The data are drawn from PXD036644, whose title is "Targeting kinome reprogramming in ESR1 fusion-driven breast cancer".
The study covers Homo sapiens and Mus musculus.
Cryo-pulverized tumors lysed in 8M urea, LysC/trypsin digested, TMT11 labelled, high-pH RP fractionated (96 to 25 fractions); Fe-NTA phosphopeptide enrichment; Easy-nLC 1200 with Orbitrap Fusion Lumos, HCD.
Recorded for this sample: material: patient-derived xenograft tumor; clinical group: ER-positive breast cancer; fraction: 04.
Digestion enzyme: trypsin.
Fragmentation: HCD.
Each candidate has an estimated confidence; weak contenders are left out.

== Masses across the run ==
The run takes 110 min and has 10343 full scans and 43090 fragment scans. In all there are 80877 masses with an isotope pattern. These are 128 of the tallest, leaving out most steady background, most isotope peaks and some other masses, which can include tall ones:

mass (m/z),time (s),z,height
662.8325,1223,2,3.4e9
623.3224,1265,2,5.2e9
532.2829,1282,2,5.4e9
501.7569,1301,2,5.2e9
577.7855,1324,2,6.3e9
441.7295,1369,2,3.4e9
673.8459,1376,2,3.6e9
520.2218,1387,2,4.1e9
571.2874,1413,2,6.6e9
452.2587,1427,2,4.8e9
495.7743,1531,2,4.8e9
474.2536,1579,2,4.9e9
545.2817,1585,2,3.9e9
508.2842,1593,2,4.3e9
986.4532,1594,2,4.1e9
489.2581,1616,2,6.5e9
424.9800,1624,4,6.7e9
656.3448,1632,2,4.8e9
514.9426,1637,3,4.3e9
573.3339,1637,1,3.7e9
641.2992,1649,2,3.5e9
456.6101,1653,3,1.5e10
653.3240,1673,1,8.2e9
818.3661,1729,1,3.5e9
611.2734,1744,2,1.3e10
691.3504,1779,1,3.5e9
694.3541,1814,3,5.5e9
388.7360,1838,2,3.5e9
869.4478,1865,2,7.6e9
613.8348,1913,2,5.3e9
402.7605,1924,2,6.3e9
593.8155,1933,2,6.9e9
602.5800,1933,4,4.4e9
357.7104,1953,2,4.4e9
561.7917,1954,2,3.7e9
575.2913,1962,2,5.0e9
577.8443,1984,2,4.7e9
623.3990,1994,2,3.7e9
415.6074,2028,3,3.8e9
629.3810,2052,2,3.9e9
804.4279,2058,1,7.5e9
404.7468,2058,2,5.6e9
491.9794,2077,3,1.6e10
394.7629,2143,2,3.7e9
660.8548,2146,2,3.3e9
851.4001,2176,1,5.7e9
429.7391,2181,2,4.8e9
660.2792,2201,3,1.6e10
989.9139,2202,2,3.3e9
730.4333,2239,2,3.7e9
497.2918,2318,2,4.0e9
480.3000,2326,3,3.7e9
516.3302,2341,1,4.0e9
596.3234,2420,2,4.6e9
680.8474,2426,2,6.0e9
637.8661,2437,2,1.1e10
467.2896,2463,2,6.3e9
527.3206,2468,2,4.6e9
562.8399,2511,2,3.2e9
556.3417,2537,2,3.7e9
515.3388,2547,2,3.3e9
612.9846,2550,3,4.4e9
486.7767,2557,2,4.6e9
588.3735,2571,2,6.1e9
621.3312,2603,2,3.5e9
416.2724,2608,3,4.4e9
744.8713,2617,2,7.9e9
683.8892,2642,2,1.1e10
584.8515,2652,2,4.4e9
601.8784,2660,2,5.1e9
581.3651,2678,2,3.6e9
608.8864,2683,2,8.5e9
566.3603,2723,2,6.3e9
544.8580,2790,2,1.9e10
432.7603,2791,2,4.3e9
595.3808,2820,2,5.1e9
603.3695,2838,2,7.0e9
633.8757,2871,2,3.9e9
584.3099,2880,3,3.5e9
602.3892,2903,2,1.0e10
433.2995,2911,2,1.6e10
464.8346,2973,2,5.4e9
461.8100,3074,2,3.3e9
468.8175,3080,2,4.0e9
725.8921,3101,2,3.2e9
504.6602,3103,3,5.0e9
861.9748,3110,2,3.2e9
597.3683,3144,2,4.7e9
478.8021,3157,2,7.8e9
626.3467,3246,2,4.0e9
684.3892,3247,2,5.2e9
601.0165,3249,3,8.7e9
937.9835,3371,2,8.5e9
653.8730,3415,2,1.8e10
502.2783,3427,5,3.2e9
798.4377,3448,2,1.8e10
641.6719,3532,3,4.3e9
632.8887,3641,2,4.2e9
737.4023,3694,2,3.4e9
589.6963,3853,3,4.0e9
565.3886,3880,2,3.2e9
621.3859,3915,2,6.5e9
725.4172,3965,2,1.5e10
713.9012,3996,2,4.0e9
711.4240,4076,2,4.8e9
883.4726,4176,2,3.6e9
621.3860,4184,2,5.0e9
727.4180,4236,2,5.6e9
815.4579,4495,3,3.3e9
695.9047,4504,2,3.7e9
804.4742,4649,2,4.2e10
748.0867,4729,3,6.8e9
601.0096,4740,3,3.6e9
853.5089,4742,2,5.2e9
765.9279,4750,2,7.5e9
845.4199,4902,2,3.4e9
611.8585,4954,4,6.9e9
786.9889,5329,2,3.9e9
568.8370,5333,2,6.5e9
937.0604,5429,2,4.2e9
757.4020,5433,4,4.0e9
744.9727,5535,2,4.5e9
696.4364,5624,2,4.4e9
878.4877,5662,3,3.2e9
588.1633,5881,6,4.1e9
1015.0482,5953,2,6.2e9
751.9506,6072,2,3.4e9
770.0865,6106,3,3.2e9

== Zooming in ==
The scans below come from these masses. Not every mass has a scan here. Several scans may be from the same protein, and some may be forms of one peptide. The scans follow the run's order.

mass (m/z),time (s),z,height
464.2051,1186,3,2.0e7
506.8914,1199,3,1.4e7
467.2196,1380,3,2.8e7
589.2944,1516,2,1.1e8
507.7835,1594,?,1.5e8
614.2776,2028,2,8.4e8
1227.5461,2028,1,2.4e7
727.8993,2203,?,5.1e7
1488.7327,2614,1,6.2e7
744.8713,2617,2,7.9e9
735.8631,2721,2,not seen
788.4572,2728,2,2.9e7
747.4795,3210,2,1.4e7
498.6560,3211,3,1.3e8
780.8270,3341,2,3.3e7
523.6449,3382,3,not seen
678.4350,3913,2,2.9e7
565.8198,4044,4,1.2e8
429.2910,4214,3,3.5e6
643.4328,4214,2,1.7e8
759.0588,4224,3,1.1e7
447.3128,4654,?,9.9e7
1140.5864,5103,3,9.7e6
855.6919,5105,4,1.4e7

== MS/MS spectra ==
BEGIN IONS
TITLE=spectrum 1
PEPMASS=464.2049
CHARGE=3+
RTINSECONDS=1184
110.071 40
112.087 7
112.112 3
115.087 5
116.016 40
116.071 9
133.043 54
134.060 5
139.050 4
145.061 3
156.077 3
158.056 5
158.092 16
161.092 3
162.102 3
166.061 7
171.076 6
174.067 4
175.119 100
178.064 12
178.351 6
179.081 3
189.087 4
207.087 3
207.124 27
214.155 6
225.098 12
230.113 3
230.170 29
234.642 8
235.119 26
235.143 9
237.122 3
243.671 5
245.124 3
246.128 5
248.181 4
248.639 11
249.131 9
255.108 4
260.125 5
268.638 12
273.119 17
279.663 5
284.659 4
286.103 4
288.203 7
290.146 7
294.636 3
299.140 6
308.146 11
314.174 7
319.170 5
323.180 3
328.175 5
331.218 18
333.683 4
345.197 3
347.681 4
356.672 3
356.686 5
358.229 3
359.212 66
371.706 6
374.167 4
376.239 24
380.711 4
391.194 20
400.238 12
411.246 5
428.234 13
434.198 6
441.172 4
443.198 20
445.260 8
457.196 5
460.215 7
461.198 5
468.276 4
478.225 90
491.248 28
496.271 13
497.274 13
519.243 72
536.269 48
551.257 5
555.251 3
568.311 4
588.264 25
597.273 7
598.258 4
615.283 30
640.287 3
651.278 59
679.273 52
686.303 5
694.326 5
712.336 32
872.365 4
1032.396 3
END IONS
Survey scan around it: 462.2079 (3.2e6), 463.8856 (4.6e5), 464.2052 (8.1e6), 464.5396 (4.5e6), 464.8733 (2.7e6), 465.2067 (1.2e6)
Top hit: (tmt)-EC(cam)C(cam)PHSTDR
Confidence in the match: firm
From: Heterogeneous nuclear ribonucleoprotein K (HNRNPK, P61978, Homo sapiens)
Matched peaks:
110.07	imm H
112.09	imm R-17
133.04	imm C(cam)
158.09	y1-17
161.09	internal ST-28
171.08	internal ST-18
175.12	y1
189.09	internal ST
207.09	internal HS-18
207.12	internal PH-28
225.10	internal HS
230.17	tag ion
235.12	internal PH
273.12	y2-17
290.15	y2
299.14	y5-18(2+)
308.15	y5(2+)
331.22	a1
356.67	y6(2+)
359.21	b1
374.17	y3-17
391.19	y3
441.17	internal HSTD
457.20	b5(2+)
460.22	y4-18
461.20	y4-17
478.23	y4
491.25	a2
519.24	b2
597.27	y5-18
598.26	y5-17
615.28	y5
651.28	a3
679.27	b3
694.33	y6-18
712.34	y6
872.37	y7
1032.40	y8

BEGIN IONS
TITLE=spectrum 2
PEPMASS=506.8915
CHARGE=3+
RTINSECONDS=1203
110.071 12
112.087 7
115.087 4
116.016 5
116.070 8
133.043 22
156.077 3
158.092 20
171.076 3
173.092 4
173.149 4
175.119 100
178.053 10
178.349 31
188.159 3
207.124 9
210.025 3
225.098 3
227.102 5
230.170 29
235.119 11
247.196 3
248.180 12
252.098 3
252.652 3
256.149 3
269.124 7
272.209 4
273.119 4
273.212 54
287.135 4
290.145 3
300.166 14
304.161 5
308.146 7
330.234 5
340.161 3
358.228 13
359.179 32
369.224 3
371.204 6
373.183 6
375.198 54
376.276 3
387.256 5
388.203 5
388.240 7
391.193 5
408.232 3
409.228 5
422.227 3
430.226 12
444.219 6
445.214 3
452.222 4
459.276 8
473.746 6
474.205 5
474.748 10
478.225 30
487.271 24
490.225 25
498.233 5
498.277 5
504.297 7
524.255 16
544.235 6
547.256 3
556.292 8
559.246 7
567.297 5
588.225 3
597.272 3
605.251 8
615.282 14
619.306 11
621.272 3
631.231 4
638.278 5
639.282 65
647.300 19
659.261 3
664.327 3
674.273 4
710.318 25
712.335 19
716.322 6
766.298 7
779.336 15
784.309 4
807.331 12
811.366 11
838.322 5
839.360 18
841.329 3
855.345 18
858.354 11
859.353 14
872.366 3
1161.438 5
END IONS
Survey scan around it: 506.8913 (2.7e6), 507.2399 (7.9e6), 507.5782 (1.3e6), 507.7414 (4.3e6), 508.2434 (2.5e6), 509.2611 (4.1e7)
Compared with scan 1, the neutral mass is about 128.06 Da heavier. Recurring here: that scan's y1, y2, y3, y4, y5, y5(2+), y6 and y7. Shifted by that mass: that scan's b1 to 487.27 (b2 here), b2 to 647.30 (b3 here), b3 to 807.33 (b4 here).
Top hit: (tmt)-QEC(cam)C(cam)PHSTDR
Confidence in the match: firm
From: Heterogeneous nuclear ribonucleoprotein K (HNRNPK, P61978, Homo sapiens)
Matched peaks:
110.07	imm H
112.09	imm R-17
133.04	imm C(cam)
158.09	y1-17
175.12	y1
230.17	tag ion
273.12	y2-17
290.15	y2
308.15	y5(2+)
330.23	a1
358.23	b1
373.18	y3-18
391.19	y3
459.28	a2
478.23	y4
487.27	b2
597.27	y5-18
615.28	y5
619.31	a3
647.30	b3
712.34	y6
779.34	a4
807.33	b4
855.35	y7-17
872.37	y7
1161.44	y9

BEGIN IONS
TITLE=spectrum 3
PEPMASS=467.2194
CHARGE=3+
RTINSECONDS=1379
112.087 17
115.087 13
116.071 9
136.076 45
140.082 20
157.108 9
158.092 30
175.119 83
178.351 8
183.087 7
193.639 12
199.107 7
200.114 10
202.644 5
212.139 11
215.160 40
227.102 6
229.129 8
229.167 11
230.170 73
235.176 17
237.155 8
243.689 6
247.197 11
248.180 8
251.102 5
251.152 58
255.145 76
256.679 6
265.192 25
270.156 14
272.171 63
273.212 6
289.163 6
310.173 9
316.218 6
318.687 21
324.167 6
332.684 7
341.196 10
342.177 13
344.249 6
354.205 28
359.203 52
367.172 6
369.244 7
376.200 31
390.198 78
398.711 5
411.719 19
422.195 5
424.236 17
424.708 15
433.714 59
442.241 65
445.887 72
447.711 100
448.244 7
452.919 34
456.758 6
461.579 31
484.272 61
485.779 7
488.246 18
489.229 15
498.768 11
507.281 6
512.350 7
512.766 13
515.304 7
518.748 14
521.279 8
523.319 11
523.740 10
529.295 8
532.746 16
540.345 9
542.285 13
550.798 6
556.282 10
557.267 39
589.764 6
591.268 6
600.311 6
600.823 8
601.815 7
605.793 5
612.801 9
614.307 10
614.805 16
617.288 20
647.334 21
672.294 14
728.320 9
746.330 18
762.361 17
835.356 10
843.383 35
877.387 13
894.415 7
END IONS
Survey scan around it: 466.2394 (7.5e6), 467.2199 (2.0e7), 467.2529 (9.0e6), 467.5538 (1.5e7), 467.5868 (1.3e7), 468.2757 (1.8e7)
Top hit: (tmt)-RDYDDM(ox)SPR
Confidence in the match: firm
From: Heterogeneous nuclear ribonucleoprotein K (HNRNPK, P61978, Homo sapiens)
Matched peaks:
112.09	imm R-17
136.08	imm Y
157.11	y1-18
158.09	y1-17
175.12	y1
193.64	b1(2+)
230.17	tag ion
251.15	b2(2+)
255.15	y2-17
272.17	y2
324.17	b3-17(2+)
332.68	b3(2+)
341.20	y3-18
342.18	y3-17
359.20	y3
390.20	b4(2+)
442.24	y4-64
445.89	p-64(3+)
447.71	b5(2+)
484.27	b2-17
557.27	y5-64
647.33	b3-17
672.29	y6-64
762.36	b4-17
835.36	y7-64
877.39	b5-17
894.42	b5

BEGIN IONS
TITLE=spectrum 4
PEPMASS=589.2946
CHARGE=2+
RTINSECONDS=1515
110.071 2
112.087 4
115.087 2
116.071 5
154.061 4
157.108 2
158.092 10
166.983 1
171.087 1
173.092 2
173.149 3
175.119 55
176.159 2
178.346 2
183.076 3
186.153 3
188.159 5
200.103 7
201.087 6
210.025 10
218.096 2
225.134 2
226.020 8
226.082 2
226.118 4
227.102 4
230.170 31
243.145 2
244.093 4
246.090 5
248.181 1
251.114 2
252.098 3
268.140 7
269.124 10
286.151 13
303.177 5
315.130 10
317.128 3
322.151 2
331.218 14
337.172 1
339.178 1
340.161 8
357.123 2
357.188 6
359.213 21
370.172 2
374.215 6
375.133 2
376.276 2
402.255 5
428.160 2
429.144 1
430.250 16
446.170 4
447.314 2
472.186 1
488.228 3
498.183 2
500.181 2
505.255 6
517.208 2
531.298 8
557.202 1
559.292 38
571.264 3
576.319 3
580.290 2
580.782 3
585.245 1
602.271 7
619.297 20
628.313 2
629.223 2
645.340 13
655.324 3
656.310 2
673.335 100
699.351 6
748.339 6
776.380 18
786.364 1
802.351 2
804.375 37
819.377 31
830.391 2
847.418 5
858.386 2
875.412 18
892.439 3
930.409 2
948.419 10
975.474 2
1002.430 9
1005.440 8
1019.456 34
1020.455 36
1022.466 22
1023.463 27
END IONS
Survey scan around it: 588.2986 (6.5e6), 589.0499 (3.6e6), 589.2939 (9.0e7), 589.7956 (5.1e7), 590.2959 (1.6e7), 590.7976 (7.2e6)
Top hit: (tmt)-EAENMAQR
Confidence in the match: firm
From: Tuftelin-interacting protein 11 (TFIP11, Q9UBB9, Homo sapiens)
Matched peaks:
112.09	imm R-17
157.11	y1-18
158.09	y1-17
173.09	internal AE-28
175.12	y1
183.08	internal AE-18
200.10	internal AQ
201.09	internal AE
218.10	internal NM-28
226.08	internal EN-18
230.17	tag ion
244.09	internal EN
246.09	internal NM
286.15	y2-17
303.18	y2
315.13	internal AEN
317.13	internal NMA
331.22	a1
357.12	internal ENM-18
357.19	y3-17
359.21	b1
374.22	y3
375.13	internal ENM
402.26	a2
430.25	b2
446.17	internal AENM
488.23	y4-17
505.26	y4
531.30	a3
559.29	b3
580.29	p-18(2+)
580.78	p-17(2+)
602.27	y5-17
619.30	y5
645.34	a4
655.32	b4-18
656.31	b4-17
673.34	b4
748.34	y6
776.38	a5
786.36	b5-18
802.35	y7-17
804.38	b5
819.38	y7
847.42	a6
858.39	b6-17
875.41	b6

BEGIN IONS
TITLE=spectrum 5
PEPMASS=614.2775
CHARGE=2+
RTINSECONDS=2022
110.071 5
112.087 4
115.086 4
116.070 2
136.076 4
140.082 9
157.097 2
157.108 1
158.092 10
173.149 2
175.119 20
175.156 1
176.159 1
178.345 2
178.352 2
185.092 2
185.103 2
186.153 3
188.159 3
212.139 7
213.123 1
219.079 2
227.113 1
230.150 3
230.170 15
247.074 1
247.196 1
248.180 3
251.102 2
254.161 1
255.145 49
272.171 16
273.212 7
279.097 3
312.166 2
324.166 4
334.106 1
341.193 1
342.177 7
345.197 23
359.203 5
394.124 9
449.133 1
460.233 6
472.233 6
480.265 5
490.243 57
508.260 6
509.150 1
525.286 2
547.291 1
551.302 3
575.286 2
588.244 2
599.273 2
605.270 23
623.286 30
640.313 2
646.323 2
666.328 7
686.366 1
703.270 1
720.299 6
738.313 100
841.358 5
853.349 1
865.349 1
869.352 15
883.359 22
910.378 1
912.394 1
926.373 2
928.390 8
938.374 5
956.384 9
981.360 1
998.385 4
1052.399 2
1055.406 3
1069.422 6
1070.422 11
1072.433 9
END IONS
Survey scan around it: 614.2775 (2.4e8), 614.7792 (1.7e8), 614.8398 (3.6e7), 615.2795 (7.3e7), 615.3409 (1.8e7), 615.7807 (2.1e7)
Against scan 3, this peptide measures about 172.10 Da lighter. The peaks in common include that scan's y1, y2 and y3.
Top hit: (tmt)-DYDDMSPR
Confidence in the match: firm
From: Heterogeneous nuclear ribonucleoprotein K (HNRNPK, P61978, Homo sapiens)
Matched peaks:
112.09	imm R-17
136.08	imm Y
157.10	internal SP-28
157.11	y1-18
158.09	y1-17
175.12	y1
185.09	internal SP
219.08	internal MS
230.17	tag ion
247.07	internal DM
251.10	internal YD-28
254.16	y2-18
255.15	y2-17
272.17	y2
279.10	internal YD
334.11	internal DMS
341.19	y3-18
342.18	y3-17
345.20	b1
359.20	y3
394.12	internal YDD
449.13	internal DDMS
472.23	y4-18
480.27	a2
490.24	y4
508.26	b2
588.24	y5-17
605.27	y5
623.29	b3
703.27	y6-17
720.30	y6
738.31	b4
841.36	a5
865.35	y7-18
869.35	b5
883.36	y7
928.39	a6
938.37	b6-18
956.38	b6

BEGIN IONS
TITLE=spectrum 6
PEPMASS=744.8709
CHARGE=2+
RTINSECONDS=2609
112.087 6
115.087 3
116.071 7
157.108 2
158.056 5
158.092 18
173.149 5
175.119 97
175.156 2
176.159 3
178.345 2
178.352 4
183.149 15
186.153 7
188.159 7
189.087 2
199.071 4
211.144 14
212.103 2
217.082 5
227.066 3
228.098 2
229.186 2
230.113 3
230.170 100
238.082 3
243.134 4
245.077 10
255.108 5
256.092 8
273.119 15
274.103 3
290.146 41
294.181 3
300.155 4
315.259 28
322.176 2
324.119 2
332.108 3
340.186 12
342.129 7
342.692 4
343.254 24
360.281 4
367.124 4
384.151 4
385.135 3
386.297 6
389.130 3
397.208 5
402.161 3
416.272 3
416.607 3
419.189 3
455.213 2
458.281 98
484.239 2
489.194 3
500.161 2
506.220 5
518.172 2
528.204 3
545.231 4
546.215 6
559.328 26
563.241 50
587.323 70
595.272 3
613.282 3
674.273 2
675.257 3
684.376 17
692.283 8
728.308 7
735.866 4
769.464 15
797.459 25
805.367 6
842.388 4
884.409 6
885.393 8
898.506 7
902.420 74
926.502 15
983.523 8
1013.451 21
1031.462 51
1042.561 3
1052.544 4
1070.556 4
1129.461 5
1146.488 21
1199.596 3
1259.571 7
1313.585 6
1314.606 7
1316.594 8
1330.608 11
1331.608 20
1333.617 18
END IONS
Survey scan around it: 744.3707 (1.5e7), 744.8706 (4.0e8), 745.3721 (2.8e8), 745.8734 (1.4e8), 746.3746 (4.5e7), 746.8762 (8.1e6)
Top hit: (tmt)-IDEPLEGSEDR
Confidence in the match: firm
From: Heterogeneous nuclear ribonucleoprotein K (HNRNPK, P61978, Homo sapiens)
Matched peaks:
112.09	imm R-17
157.11	y1-18
158.09	y1-17
175.12	y1
183.15	internal PL-28
189.09	internal SE-28
199.07	internal SE-18
211.14	internal PL
217.08	internal SE
227.07	internal DE-18
230.17	tag ion
243.13	internal LE
245.08	internal DE
256.09	internal EGS-18
273.12	y2-17
274.10	internal EGS
290.15	y2
300.16	internal LEG
315.26	a1
322.18	internal EPL-18
324.12	internal DEP-18
332.11	internal SED
340.19	internal EPL
342.13	internal DEP
343.25	b1
389.13	internal GSED
397.21	internal PLEG
402.16	y3-17
419.19	y3
455.21	internal DEPL
458.28	b2
484.24	internal PLEGS
489.19	y4-17
506.22	y4
545.23	y5-18
546.22	y5-17
559.33	a3
563.24	y5
587.32	b3
613.28	internal PLEGSE
674.27	y6-18
675.26	y6-17
684.38	b4
692.28	y6
735.87	p-18(2+)
769.46	a5
797.46	b5
805.37	y7
884.41	y8-18
885.39	y8-17
898.51	a6
902.42	y8
926.50	b6
983.52	b7
1013.45	y9-18
1031.46	y9
1042.56	a8
1052.54	b8-18
1070.56	b8
1129.46	y10-17
1146.49	y10
1199.60	b9

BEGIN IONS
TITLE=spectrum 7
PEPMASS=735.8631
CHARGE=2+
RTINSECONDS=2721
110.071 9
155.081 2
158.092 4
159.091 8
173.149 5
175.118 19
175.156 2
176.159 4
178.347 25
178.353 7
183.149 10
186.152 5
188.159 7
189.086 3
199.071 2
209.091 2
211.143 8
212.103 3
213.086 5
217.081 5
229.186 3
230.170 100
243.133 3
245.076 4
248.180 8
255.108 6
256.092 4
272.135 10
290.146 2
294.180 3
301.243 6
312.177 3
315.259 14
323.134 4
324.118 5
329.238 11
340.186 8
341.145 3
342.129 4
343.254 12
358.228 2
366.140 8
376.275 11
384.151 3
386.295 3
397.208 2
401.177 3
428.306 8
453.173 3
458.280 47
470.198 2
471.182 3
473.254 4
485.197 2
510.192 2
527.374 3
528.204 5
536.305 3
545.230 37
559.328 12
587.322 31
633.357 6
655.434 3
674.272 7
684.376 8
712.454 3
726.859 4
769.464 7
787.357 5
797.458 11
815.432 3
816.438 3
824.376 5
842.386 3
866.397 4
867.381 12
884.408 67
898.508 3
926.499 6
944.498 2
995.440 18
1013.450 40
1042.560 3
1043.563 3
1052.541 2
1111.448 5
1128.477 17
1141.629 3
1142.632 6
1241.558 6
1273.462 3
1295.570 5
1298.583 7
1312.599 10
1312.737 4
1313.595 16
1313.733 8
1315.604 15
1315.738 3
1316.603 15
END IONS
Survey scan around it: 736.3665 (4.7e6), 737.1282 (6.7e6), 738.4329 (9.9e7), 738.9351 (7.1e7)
Against scan 6, this peptide measures about 18.02 Da lighter. The peaks in common include that scan's b1, b2, b3, b4, b5, b6 and y1. Shifted by that mass: scan 6's y2 to 272.14, y3 to 401.18, y5 to 545.23, y6 to 674.27, y7 to 787.36.
Top hit: (tmt)-IDEPLEGSED(-h2o)R
Confidence in the match: good
From: Heterogeneous nuclear ribonucleoprotein K (HNRNPK, P61978, Homo sapiens)
Matched peaks:
158.09	y1-17
175.12	y1
183.15	internal PL-28
189.09	internal SE-28
199.07	internal SE-18
211.14	internal PL
217.08	internal SE
230.17	tag ion
243.13	internal LE
245.08	internal DE
255.11	y2-17
272.14	y2
315.26	a1
324.12	internal DEP-18
340.19	internal EPL
342.13	internal DEP
343.25	b1
384.15	y3-17
397.21	internal PLEG
401.18	y3
458.28	b2
470.20	y4-18
471.18	y4-17
528.20	y5-17
545.23	y5
559.33	a3
587.32	b3
674.27	y6
684.38	b4
726.86	p-18(2+)
769.46	a5
787.36	y7
797.46	b5
866.40	y8-18
867.38	y8-17
884.41	y8
898.51	a6
926.50	b6
995.44	y9-18
1013.45	y9
1052.54	b8-18
1111.45	y10-17
1128.48	y10

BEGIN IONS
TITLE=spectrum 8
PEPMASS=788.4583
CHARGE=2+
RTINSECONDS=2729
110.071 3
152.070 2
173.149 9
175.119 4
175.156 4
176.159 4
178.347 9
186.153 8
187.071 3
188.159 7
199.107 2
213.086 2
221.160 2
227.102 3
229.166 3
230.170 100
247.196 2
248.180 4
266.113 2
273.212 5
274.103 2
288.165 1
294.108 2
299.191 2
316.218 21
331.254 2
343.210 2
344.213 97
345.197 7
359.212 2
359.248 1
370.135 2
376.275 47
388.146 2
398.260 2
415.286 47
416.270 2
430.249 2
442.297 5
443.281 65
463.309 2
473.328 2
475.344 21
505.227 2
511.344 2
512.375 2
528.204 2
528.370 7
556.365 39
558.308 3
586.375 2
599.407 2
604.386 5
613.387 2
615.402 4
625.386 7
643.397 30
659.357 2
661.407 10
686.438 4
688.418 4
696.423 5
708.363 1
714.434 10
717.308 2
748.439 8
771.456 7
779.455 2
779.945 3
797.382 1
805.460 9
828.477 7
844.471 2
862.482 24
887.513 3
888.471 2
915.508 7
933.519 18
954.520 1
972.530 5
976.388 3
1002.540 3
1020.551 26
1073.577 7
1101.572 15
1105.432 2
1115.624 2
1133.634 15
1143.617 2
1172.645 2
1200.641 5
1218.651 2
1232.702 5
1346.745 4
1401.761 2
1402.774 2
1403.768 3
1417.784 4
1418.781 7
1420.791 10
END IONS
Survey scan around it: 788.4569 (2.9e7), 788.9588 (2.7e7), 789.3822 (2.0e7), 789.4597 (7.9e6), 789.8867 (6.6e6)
Top hit: (tmt)-NVLSAGGSGEVK(tmt)
Confidence in the match: firm
From: Serine/threonine-protein kinase Nek1 (NEK1, Q96PY6, Homo sapiens)
Matched peaks:
187.07	internal GE
230.17	tag ion
274.10	internal SGE
316.22	a1
344.21	b1
359.25	y1-17
376.28	y1
415.29	a2
443.28	b2
475.34	y2
528.37	a3
556.37	b3
586.38	y3-18
604.39	y3
615.40	a4
625.39	b4-18
643.40	b4
661.41	y4
686.44	a5
696.42	b5-18
714.43	b5
748.44	y5
771.46	b6
779.46	p-18(2+)
779.95	p-17(2+)
805.46	y6
828.48	b7
844.47	y7-18
862.48	y7
887.51	a8
915.51	b8
933.52	y8
954.52	b9-18
972.53	b9
1002.54	y9-18
1020.55	y9
1073.58	a10
1101.57	b10
1115.62	y10-18
1133.63	y10
1172.65	a11
1200.64	b11
1232.70	y11
Another precursor seems to contribute: (tmt)-DC(cam)PDGSDEAPEIC(cam)PQSK(tmt) [z=3] - y2 463.31, b2 505.23, y4 688.42, b4 717.31, b7 976.39, b8 1105.43

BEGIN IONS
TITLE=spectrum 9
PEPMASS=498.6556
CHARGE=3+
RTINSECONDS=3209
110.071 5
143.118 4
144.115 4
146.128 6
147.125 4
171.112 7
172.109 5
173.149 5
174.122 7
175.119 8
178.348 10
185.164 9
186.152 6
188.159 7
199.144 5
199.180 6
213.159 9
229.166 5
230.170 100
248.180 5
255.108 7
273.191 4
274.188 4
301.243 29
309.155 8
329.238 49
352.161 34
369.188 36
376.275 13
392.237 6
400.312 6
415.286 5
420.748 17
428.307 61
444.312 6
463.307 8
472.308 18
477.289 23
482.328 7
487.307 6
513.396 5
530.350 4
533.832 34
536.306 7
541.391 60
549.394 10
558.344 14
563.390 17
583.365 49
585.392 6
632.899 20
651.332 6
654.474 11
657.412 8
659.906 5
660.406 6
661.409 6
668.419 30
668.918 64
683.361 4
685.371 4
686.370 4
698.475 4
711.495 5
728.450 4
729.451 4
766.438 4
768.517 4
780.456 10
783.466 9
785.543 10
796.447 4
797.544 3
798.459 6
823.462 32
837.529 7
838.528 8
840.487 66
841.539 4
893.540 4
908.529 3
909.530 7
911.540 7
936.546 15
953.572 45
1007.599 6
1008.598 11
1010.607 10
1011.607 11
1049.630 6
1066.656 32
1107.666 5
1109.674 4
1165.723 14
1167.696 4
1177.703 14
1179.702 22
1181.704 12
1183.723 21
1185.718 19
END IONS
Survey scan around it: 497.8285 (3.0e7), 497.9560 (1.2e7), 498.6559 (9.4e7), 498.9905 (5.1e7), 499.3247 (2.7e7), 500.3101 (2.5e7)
Top hit: (tmt)-VVLIGGK(tmt)PD(-h2o)R
Confidence in the match: good
From: Heterogeneous nuclear ribonucleoprotein K (HNRNPK, P61978, Homo sapiens)
Matched peaks:
143.12	internal IG-28
171.11	internal IG
175.12	y1
185.16	internal VL-28
213.16	internal VL
230.17	tag ion
255.11	y2-17
301.24	a1
329.24	b1
352.16	y3-17
369.19	y3
392.24	y5(2+)
400.31	a2
415.29	internal GK(tmt)
420.75	y6(2+)
428.31	b2
472.31	internal GGK(tmt)
477.29	y7(2+)
513.40	a3
533.83	y8(2+)
541.39	b3
563.39	b7(2+)
583.37	y9(2+)
585.39	internal IGGK(tmt)
654.47	b4
711.50	b5
766.44	y5-17
768.52	b6
783.47	y5
823.46	y6-17
840.49	y6
936.55	y7-17
953.57	y7
1049.63	y8-17
1066.66	y8
1165.72	y9

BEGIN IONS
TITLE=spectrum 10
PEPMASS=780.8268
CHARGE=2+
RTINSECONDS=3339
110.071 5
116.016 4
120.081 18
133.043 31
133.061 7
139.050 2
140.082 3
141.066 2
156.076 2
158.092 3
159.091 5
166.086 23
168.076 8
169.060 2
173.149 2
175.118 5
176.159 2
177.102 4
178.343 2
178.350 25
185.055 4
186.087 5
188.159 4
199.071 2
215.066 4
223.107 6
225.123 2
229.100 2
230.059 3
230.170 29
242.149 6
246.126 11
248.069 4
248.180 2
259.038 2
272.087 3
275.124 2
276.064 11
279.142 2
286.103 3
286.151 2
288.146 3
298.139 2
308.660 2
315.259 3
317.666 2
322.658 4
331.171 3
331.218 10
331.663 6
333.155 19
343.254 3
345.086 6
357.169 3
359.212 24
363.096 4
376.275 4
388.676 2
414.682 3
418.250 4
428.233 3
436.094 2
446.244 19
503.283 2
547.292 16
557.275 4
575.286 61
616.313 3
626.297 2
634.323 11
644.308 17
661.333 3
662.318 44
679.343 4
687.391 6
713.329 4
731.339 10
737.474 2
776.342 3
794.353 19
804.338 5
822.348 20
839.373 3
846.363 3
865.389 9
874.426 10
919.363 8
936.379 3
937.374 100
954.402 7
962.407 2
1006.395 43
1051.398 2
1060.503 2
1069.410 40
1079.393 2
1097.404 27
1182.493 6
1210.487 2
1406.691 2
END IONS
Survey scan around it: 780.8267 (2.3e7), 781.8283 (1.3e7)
Top hit: (tmt)-ESESC(cam)DC(cam)LQGF
Confidence in the match: firm
From: Tubulin beta-2A chain (TUBB2A, Q13885, Homo sapiens) (or a close relative)
Matched peaks:
120.08	imm F
133.04	imm C(cam)
158.09	internal QG-28
166.09	y1
186.09	internal QG
223.11	y2
230.06	internal SC(cam)-18
230.17	tag ion
242.15	internal LQ
248.07	internal SC(cam)
276.06	internal C(cam)D
331.22	a1
333.16	y3-18
345.09	internal SC(cam)D-18
359.21	b1
363.10	internal SC(cam)D
418.25	a2
428.23	b2-18
436.09	internal C(cam)DC(cam)
446.24	b2
547.29	a3
557.28	b3-18
575.29	b3
634.32	a4
644.31	b4-18
662.32	b4
794.35	a5
804.34	b5-18
822.35	b5
919.36	b6-18
937.37	b6
1069.41	a7
1079.39	b7-18
1097.40	b7
1182.49	a8
1210.49	b8

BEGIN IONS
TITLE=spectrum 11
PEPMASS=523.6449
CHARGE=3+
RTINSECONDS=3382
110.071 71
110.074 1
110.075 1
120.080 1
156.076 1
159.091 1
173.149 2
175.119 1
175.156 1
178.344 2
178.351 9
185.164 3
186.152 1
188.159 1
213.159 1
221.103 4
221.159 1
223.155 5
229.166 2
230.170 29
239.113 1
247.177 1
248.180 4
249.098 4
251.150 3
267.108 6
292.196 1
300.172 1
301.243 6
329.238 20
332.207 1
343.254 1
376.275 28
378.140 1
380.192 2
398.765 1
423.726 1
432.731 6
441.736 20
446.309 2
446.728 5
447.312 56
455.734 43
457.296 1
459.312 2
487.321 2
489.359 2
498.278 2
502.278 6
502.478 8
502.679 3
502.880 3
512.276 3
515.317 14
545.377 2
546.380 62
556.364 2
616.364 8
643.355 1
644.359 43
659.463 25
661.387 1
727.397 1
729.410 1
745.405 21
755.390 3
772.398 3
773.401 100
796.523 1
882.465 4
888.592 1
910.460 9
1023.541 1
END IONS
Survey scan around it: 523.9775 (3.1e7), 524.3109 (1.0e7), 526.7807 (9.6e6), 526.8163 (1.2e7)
Top hit: (tmt)-VWEEHLVAK(tmt)
Confidence in the match: firm
From: Serine/threonine-protein kinase Nek1 (NEK1, Q96PY6, Homo sapiens)
Matched peaks:
110.07	imm H
159.09	imm W
185.16	internal LV-28
213.16	internal LV
223.16	internal HL-28
230.17	tag ion
239.11	internal EH-28
249.10	internal EH-18
251.15	internal HL
267.11	internal EH
301.24	a1
329.24	b1
376.28	y1
380.19	internal EHL
398.77	y5(2+)
446.73	b5-18(2+)
447.31	y2
455.73	b5(2+)
487.32	a2
512.28	b6(2+)
515.32	b2
546.38	y3
616.36	a3
644.36	b3
659.46	y4
745.41	a4
755.39	b4-18
773.40	b4
796.52	y5
882.47	a5
910.46	b5
1023.54	b6

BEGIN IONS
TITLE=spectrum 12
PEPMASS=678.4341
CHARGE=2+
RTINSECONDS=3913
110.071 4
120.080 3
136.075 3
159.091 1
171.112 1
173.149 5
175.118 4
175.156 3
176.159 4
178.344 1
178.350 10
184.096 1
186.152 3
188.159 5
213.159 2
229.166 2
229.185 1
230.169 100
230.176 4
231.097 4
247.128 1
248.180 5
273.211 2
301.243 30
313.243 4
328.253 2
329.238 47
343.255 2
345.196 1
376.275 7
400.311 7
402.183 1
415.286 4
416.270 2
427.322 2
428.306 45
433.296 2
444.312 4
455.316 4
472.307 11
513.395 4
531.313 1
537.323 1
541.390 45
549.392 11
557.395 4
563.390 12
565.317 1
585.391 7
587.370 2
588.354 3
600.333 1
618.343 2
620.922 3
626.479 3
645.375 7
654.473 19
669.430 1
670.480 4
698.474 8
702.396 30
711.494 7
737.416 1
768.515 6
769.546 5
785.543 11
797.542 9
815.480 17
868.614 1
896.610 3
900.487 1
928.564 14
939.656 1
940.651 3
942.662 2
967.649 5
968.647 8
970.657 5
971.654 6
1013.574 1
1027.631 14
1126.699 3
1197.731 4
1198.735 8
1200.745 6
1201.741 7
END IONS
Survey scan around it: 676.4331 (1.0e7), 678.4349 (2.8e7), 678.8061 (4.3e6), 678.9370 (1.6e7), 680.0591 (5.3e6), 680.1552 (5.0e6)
Compared with scan 9, this peptide measures about 138.09 Da lighter. The peaks in common include that scan's b1, b2, b3, b4, b5, b6 and b7(2+). Shifted by that mass: scan 9's y3 to 231.10 (y2 here), y5 to 645.38 (y4 here), y6 to 702.40 (y5 here), y7 to 815.48 (y6 here), y8 to 928.56 (y7 here).
Top hit: (tmt)-VVLIGGK(tmt)PD
Confidence in the match: firm
From: Heterogeneous nuclear ribonucleoprotein K (HNRNPK, P61978, Homo sapiens)
Matched peaks:
171.11	internal IG
213.16	internal VL
230.17	tag ion
231.10	y2
301.24	a1
329.24	b1
400.31	a2
415.29	internal GK(tmt)
427.32	internal K(tmt)P-28
428.31	b2
455.32	internal K(tmt)P
472.31	internal GGK(tmt)
513.40	a3
541.39	b3
563.39	b7(2+)
585.39	internal IGGK(tmt)
588.35	y3
626.48	a4
645.38	y4
654.47	b4
669.43	p-18(2+)
702.40	y5
711.49	b5
768.52	b6
815.48	y6
928.56	y7
1027.63	y8

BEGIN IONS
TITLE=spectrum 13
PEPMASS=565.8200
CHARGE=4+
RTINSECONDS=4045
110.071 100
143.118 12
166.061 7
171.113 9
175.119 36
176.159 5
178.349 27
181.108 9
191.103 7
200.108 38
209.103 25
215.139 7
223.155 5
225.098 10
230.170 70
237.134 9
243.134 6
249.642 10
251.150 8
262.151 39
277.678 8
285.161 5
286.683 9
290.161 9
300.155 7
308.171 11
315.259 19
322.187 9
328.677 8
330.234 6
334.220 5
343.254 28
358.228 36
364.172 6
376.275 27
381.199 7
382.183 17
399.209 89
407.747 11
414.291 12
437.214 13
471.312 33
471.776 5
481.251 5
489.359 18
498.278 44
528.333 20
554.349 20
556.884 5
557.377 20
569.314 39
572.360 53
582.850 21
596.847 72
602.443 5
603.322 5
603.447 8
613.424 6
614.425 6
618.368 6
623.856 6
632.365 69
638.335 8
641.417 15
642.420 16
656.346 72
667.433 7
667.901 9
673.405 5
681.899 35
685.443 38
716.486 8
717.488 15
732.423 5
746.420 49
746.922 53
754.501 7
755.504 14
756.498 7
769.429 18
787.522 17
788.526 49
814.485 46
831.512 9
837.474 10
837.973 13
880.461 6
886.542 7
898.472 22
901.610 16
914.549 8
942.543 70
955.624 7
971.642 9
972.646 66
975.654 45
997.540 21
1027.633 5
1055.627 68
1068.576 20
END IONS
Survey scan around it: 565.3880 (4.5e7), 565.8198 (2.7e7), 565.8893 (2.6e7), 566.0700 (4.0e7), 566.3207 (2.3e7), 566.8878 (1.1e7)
Top hit: (tmt)-QLTLEQLHAVEISAVHSR
Confidence in the match: firm
From: Tudor-interacting repair regulator protein (NUDT16L1, Q9BRJ7, Homo sapiens)
Matched peaks:
110.07	imm H
143.12	internal AV-28
171.11	internal AV
175.12	y1
181.11	internal HA-28
191.10	y3-18(2+)
200.11	y3(2+)
209.10	internal HA
215.14	internal LT
223.16	internal LH-28
225.10	internal HS
230.17	tag ion
237.13	internal VH
243.13	internal LE
249.64	y4(2+)
251.15	internal LH
262.15	y2
285.16	y5(2+)
300.16	internal AVE
308.17	internal HAV
322.19	internal LHA
328.68	y6(2+)
330.23	a1
358.23	b1
381.20	y3-18
382.18	y3-17
399.21	y3
437.21	internal HAVE
471.31	b2
481.25	y4-17
498.28	y4
554.35	b3-18
569.31	y5
572.36	b3
596.85	b8(2+)
603.32	y11(2+)
623.86	b9-17(2+)
632.37	b9(2+)
638.34	y6-18
656.35	y6
667.43	b4-18
681.90	b10(2+)
685.44	b4
746.42	b11(2+)
746.92	b11(2+)+i
769.43	y7
814.49	b5
837.47	b13-18(2+)
837.97	b13-17(2+)
880.46	y8-18
898.47	y8
914.55	a6
942.54	b6
997.54	y9
1027.63	a7
1055.63	b7
1068.58	y10

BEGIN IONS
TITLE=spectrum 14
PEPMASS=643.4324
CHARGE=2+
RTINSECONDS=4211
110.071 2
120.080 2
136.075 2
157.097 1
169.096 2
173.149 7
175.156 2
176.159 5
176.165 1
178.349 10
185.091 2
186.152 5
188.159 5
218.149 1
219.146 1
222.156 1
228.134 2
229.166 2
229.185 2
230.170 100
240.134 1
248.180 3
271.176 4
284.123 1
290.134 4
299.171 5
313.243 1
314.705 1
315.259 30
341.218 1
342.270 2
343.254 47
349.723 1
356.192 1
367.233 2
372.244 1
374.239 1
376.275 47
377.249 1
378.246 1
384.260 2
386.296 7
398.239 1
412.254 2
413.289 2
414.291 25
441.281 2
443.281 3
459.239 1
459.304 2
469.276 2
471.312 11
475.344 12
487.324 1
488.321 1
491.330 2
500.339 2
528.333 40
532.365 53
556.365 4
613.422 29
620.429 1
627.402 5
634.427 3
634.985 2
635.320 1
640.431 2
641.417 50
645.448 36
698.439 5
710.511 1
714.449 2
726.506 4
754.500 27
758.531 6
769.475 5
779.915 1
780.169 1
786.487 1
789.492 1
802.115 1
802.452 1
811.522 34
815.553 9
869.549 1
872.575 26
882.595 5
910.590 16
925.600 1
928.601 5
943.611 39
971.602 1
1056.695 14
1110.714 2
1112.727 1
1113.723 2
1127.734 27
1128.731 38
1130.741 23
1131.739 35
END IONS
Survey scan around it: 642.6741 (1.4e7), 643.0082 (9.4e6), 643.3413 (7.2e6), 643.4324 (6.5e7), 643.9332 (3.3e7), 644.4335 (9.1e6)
Top hit: (tmt)-LAGGIIGVK(tmt)
Confidence in the match: firm
From: Heterogeneous nuclear ribonucleoprotein K (HNRNPK, P61978, Homo sapiens)
Matched peaks:
157.10	internal GV
228.13	internal GGI
230.17	tag ion
299.17	internal AGGI
315.26	a1
341.22	internal GGII
343.25	b1
376.28	y1
386.30	a2
414.29	b2
471.31	b3
475.34	y2
500.34	a4
528.33	b4
532.37	y3
613.42	a5
634.43	p-18(2+)
641.42	b5
645.45	y4
726.51	a6
754.50	b6
758.53	y5
811.52	b7
815.55	y6
872.58	y7
882.60	a8
910.59	b8
943.61	y8

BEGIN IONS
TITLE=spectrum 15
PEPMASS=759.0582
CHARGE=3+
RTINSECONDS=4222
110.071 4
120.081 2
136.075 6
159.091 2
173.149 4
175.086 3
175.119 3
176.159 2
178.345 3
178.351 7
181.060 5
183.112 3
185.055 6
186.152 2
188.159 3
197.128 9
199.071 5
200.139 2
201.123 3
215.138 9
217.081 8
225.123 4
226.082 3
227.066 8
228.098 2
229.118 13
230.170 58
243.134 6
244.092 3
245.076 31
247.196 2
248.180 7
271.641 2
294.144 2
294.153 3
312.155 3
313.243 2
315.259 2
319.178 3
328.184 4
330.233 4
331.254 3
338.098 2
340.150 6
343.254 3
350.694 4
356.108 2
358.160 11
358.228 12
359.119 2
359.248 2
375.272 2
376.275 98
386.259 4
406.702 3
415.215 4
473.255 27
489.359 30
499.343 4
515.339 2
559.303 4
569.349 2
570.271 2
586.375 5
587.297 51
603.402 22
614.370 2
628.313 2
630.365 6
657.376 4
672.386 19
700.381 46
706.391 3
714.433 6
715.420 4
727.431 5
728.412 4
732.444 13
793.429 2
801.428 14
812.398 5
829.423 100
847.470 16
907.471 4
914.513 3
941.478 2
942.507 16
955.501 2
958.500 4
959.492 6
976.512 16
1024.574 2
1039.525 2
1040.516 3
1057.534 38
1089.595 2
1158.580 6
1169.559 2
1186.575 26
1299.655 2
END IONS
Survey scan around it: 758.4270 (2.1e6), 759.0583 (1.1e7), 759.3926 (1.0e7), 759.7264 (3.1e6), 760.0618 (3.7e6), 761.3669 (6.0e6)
Top hit: (tmt)-QDNLEIDEIEDENIK(tmt)
Confidence in the match: firm
From: Serine/threonine-protein kinase Nek1 (NEK1, Q96PY6, Homo sapiens)
Matched peaks:
201.12	internal ID-28
215.14	internal LE-28
217.08	internal DE-28
225.12	internal LE-18
226.08	internal EN-18
227.07	internal DE-18
229.12	internal ID
230.17	tag ion
243.13	internal LE
244.09	internal EN
245.08	internal DE
330.23	a1
340.15	internal EID-18
358.16	internal EID
358.23	b1
359.12	internal DEN
359.25	y1-17
376.28	y1
473.26	b2
489.36	y2
559.30	a3
570.27	b3-17
586.38	y3-17
587.30	b3
603.40	y3
672.39	a4
700.38	b4
714.43	y4-18
715.42	y4-17
732.44	y4
801.43	a5
812.40	b5-17
829.42	b5
847.47	y5
914.51	a6
942.51	b6
958.50	y6-18
976.51	y6
1039.53	b7-18
1040.52	b7-17
1057.53	b7
1089.60	y7
1158.58	a8
1169.56	b8-17
1186.58	b8
1299.66	b9

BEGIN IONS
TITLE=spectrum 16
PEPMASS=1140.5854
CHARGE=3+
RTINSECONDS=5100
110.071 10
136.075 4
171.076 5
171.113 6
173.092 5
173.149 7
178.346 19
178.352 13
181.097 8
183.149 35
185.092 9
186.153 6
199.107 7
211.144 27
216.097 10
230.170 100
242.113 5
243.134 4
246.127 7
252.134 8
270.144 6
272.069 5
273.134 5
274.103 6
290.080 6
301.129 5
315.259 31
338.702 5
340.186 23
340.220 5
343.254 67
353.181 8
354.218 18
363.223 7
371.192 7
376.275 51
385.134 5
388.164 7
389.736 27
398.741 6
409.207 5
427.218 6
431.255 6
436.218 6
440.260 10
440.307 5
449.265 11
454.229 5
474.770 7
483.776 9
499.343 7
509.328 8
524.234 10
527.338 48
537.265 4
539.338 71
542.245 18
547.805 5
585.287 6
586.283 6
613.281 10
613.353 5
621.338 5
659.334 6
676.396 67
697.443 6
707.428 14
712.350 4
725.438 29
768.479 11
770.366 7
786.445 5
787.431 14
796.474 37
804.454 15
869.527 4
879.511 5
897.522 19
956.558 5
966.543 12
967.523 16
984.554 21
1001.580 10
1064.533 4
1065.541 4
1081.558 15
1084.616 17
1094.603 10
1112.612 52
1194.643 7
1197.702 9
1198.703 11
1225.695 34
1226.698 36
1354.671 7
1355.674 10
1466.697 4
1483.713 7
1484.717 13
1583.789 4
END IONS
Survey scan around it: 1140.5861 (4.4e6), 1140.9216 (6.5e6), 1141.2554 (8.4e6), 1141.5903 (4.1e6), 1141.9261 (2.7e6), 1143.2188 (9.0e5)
Top hit: (tmt)-LPSPTATSQLPLESDAVEC(cam)LNYQHYK(tmt)
Confidence in the match: firm
From: Heterogeneous nuclear ribonucleoprotein K (HNRNPK, P61978, Homo sapiens)
Matched peaks:
110.07	imm H
136.08	imm Y
171.11	internal AV
173.09	internal TA
181.10	internal PT-18
183.15	internal LP-28
185.09	internal PS
199.11	internal PT
211.14	internal LP
216.10	internal SQ
230.17	tag ion
243.13	internal LE
252.13	internal PTA-18
270.14	internal PTA
272.07	internal EC(cam)-18
273.13	internal HY-28
274.10	internal SDA
290.08	internal EC(cam)
301.13	internal HY
315.26	a1
338.70	y3(2+)
340.19	internal PLE
343.25	b1
371.19	internal PTAT
376.28	y1
388.16	internal C(cam)LN
427.22	internal PLES
440.31	b2
454.23	internal PSPTA
499.34	a3
509.33	b3-18
527.34	b3
539.34	y2
542.25	internal PLESD
586.28	internal PTATSQ
613.28	internal PLESDA
676.40	y3
697.44	a5
707.43	b5-18
725.44	b5
768.48	a6
786.45	y4-18
787.43	y4-17
796.47	b6
804.45	y4
869.53	a7
879.51	b7-18
897.52	b7
956.56	a8
966.54	b8-18
967.52	y5
984.55	b8
1064.53	y6-17
1065.54	y6-17+i
1081.56	y6
1084.62	a9
1094.60	b9-18
1112.61	b9
1194.64	y7
1197.70	a10
1198.70	a10+i
1225.70	b10
1226.70	b10+i
1354.67	y8
1355.67	y8+i
1466.70	y9-17
1483.71	y9
1484.72	y9+i

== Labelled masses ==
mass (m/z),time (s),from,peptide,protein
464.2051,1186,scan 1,(tmt)-EC(cam)C(cam)PHSTDR,HNRNPK
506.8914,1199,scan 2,(tmt)-QEC(cam)C(cam)PHSTDR,HNRNPK
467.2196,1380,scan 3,(tmt)-RDYDDM(ox)SPR,HNRNPK
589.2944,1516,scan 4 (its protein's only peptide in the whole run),(tmt)-EAENMAQR,TFIP11 (rests on one peptide)
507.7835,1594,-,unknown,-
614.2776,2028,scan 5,(tmt)-DYDDMSPR,HNRNPK
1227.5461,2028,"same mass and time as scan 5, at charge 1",(tmt)-DYDDMSPR,HNRNPK
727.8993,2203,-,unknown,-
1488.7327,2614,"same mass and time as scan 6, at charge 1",(tmt)-IDEPLEGSEDR,HNRNPK
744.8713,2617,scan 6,(tmt)-IDEPLEGSEDR,HNRNPK
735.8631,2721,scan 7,(tmt)-IDEPLEGSED(-h2o)R,HNRNPK
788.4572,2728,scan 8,(tmt)-NVLSAGGSGEVK(tmt),NEK1
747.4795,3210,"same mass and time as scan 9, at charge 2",(tmt)-VVLIGGK(tmt)PD(-h2o)R,HNRNPK
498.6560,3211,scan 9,(tmt)-VVLIGGK(tmt)PD(-h2o)R,HNRNPK
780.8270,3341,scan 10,(tmt)-ESESC(cam)DC(cam)LQGF,TUBB2A (or a close relative)
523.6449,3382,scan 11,(tmt)-VWEEHLVAK(tmt),NEK1
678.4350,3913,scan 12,(tmt)-VVLIGGK(tmt)PD,HNRNPK
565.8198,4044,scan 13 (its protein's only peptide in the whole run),(tmt)-QLTLEQLHAVEISAVHSR,NUDT16L1 (rests on one peptide)
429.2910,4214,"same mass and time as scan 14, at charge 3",(tmt)-LAGGIIGVK(tmt),HNRNPK
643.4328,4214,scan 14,(tmt)-LAGGIIGVK(tmt),HNRNPK
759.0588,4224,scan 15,(tmt)-QDNLEIDEIEDENIK(tmt),NEK1
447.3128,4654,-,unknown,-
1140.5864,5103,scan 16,(tmt)-LPSPTATSQLPLESDAVEC(cam)LNYQHYK(tmt),HNRNPK
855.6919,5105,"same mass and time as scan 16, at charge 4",(tmt)-LPSPTATSQLPLESDAVEC(cam)LNYQHYK(tmt),HNRNPK

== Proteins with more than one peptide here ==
- Scans 1, 2, 3, 5, 6, 7, 9, 12, 14 and 16: 9 peptides of Heterogeneous nuclear ribonucleoprotein K (HNRNPK, P61978, Homo sapiens). These scans cover residues 114-139, 155-163, 182-201, 278-286 and 423-433 of its 463 residues.
- Scans 8, 11 and 15: 3 peptides of Serine/threonine-protein kinase Nek1 (NEK1, Q96PY6, Homo sapiens). These scans cover residues 411-422, 637-645 and 1074-1088 of its 1258 residues.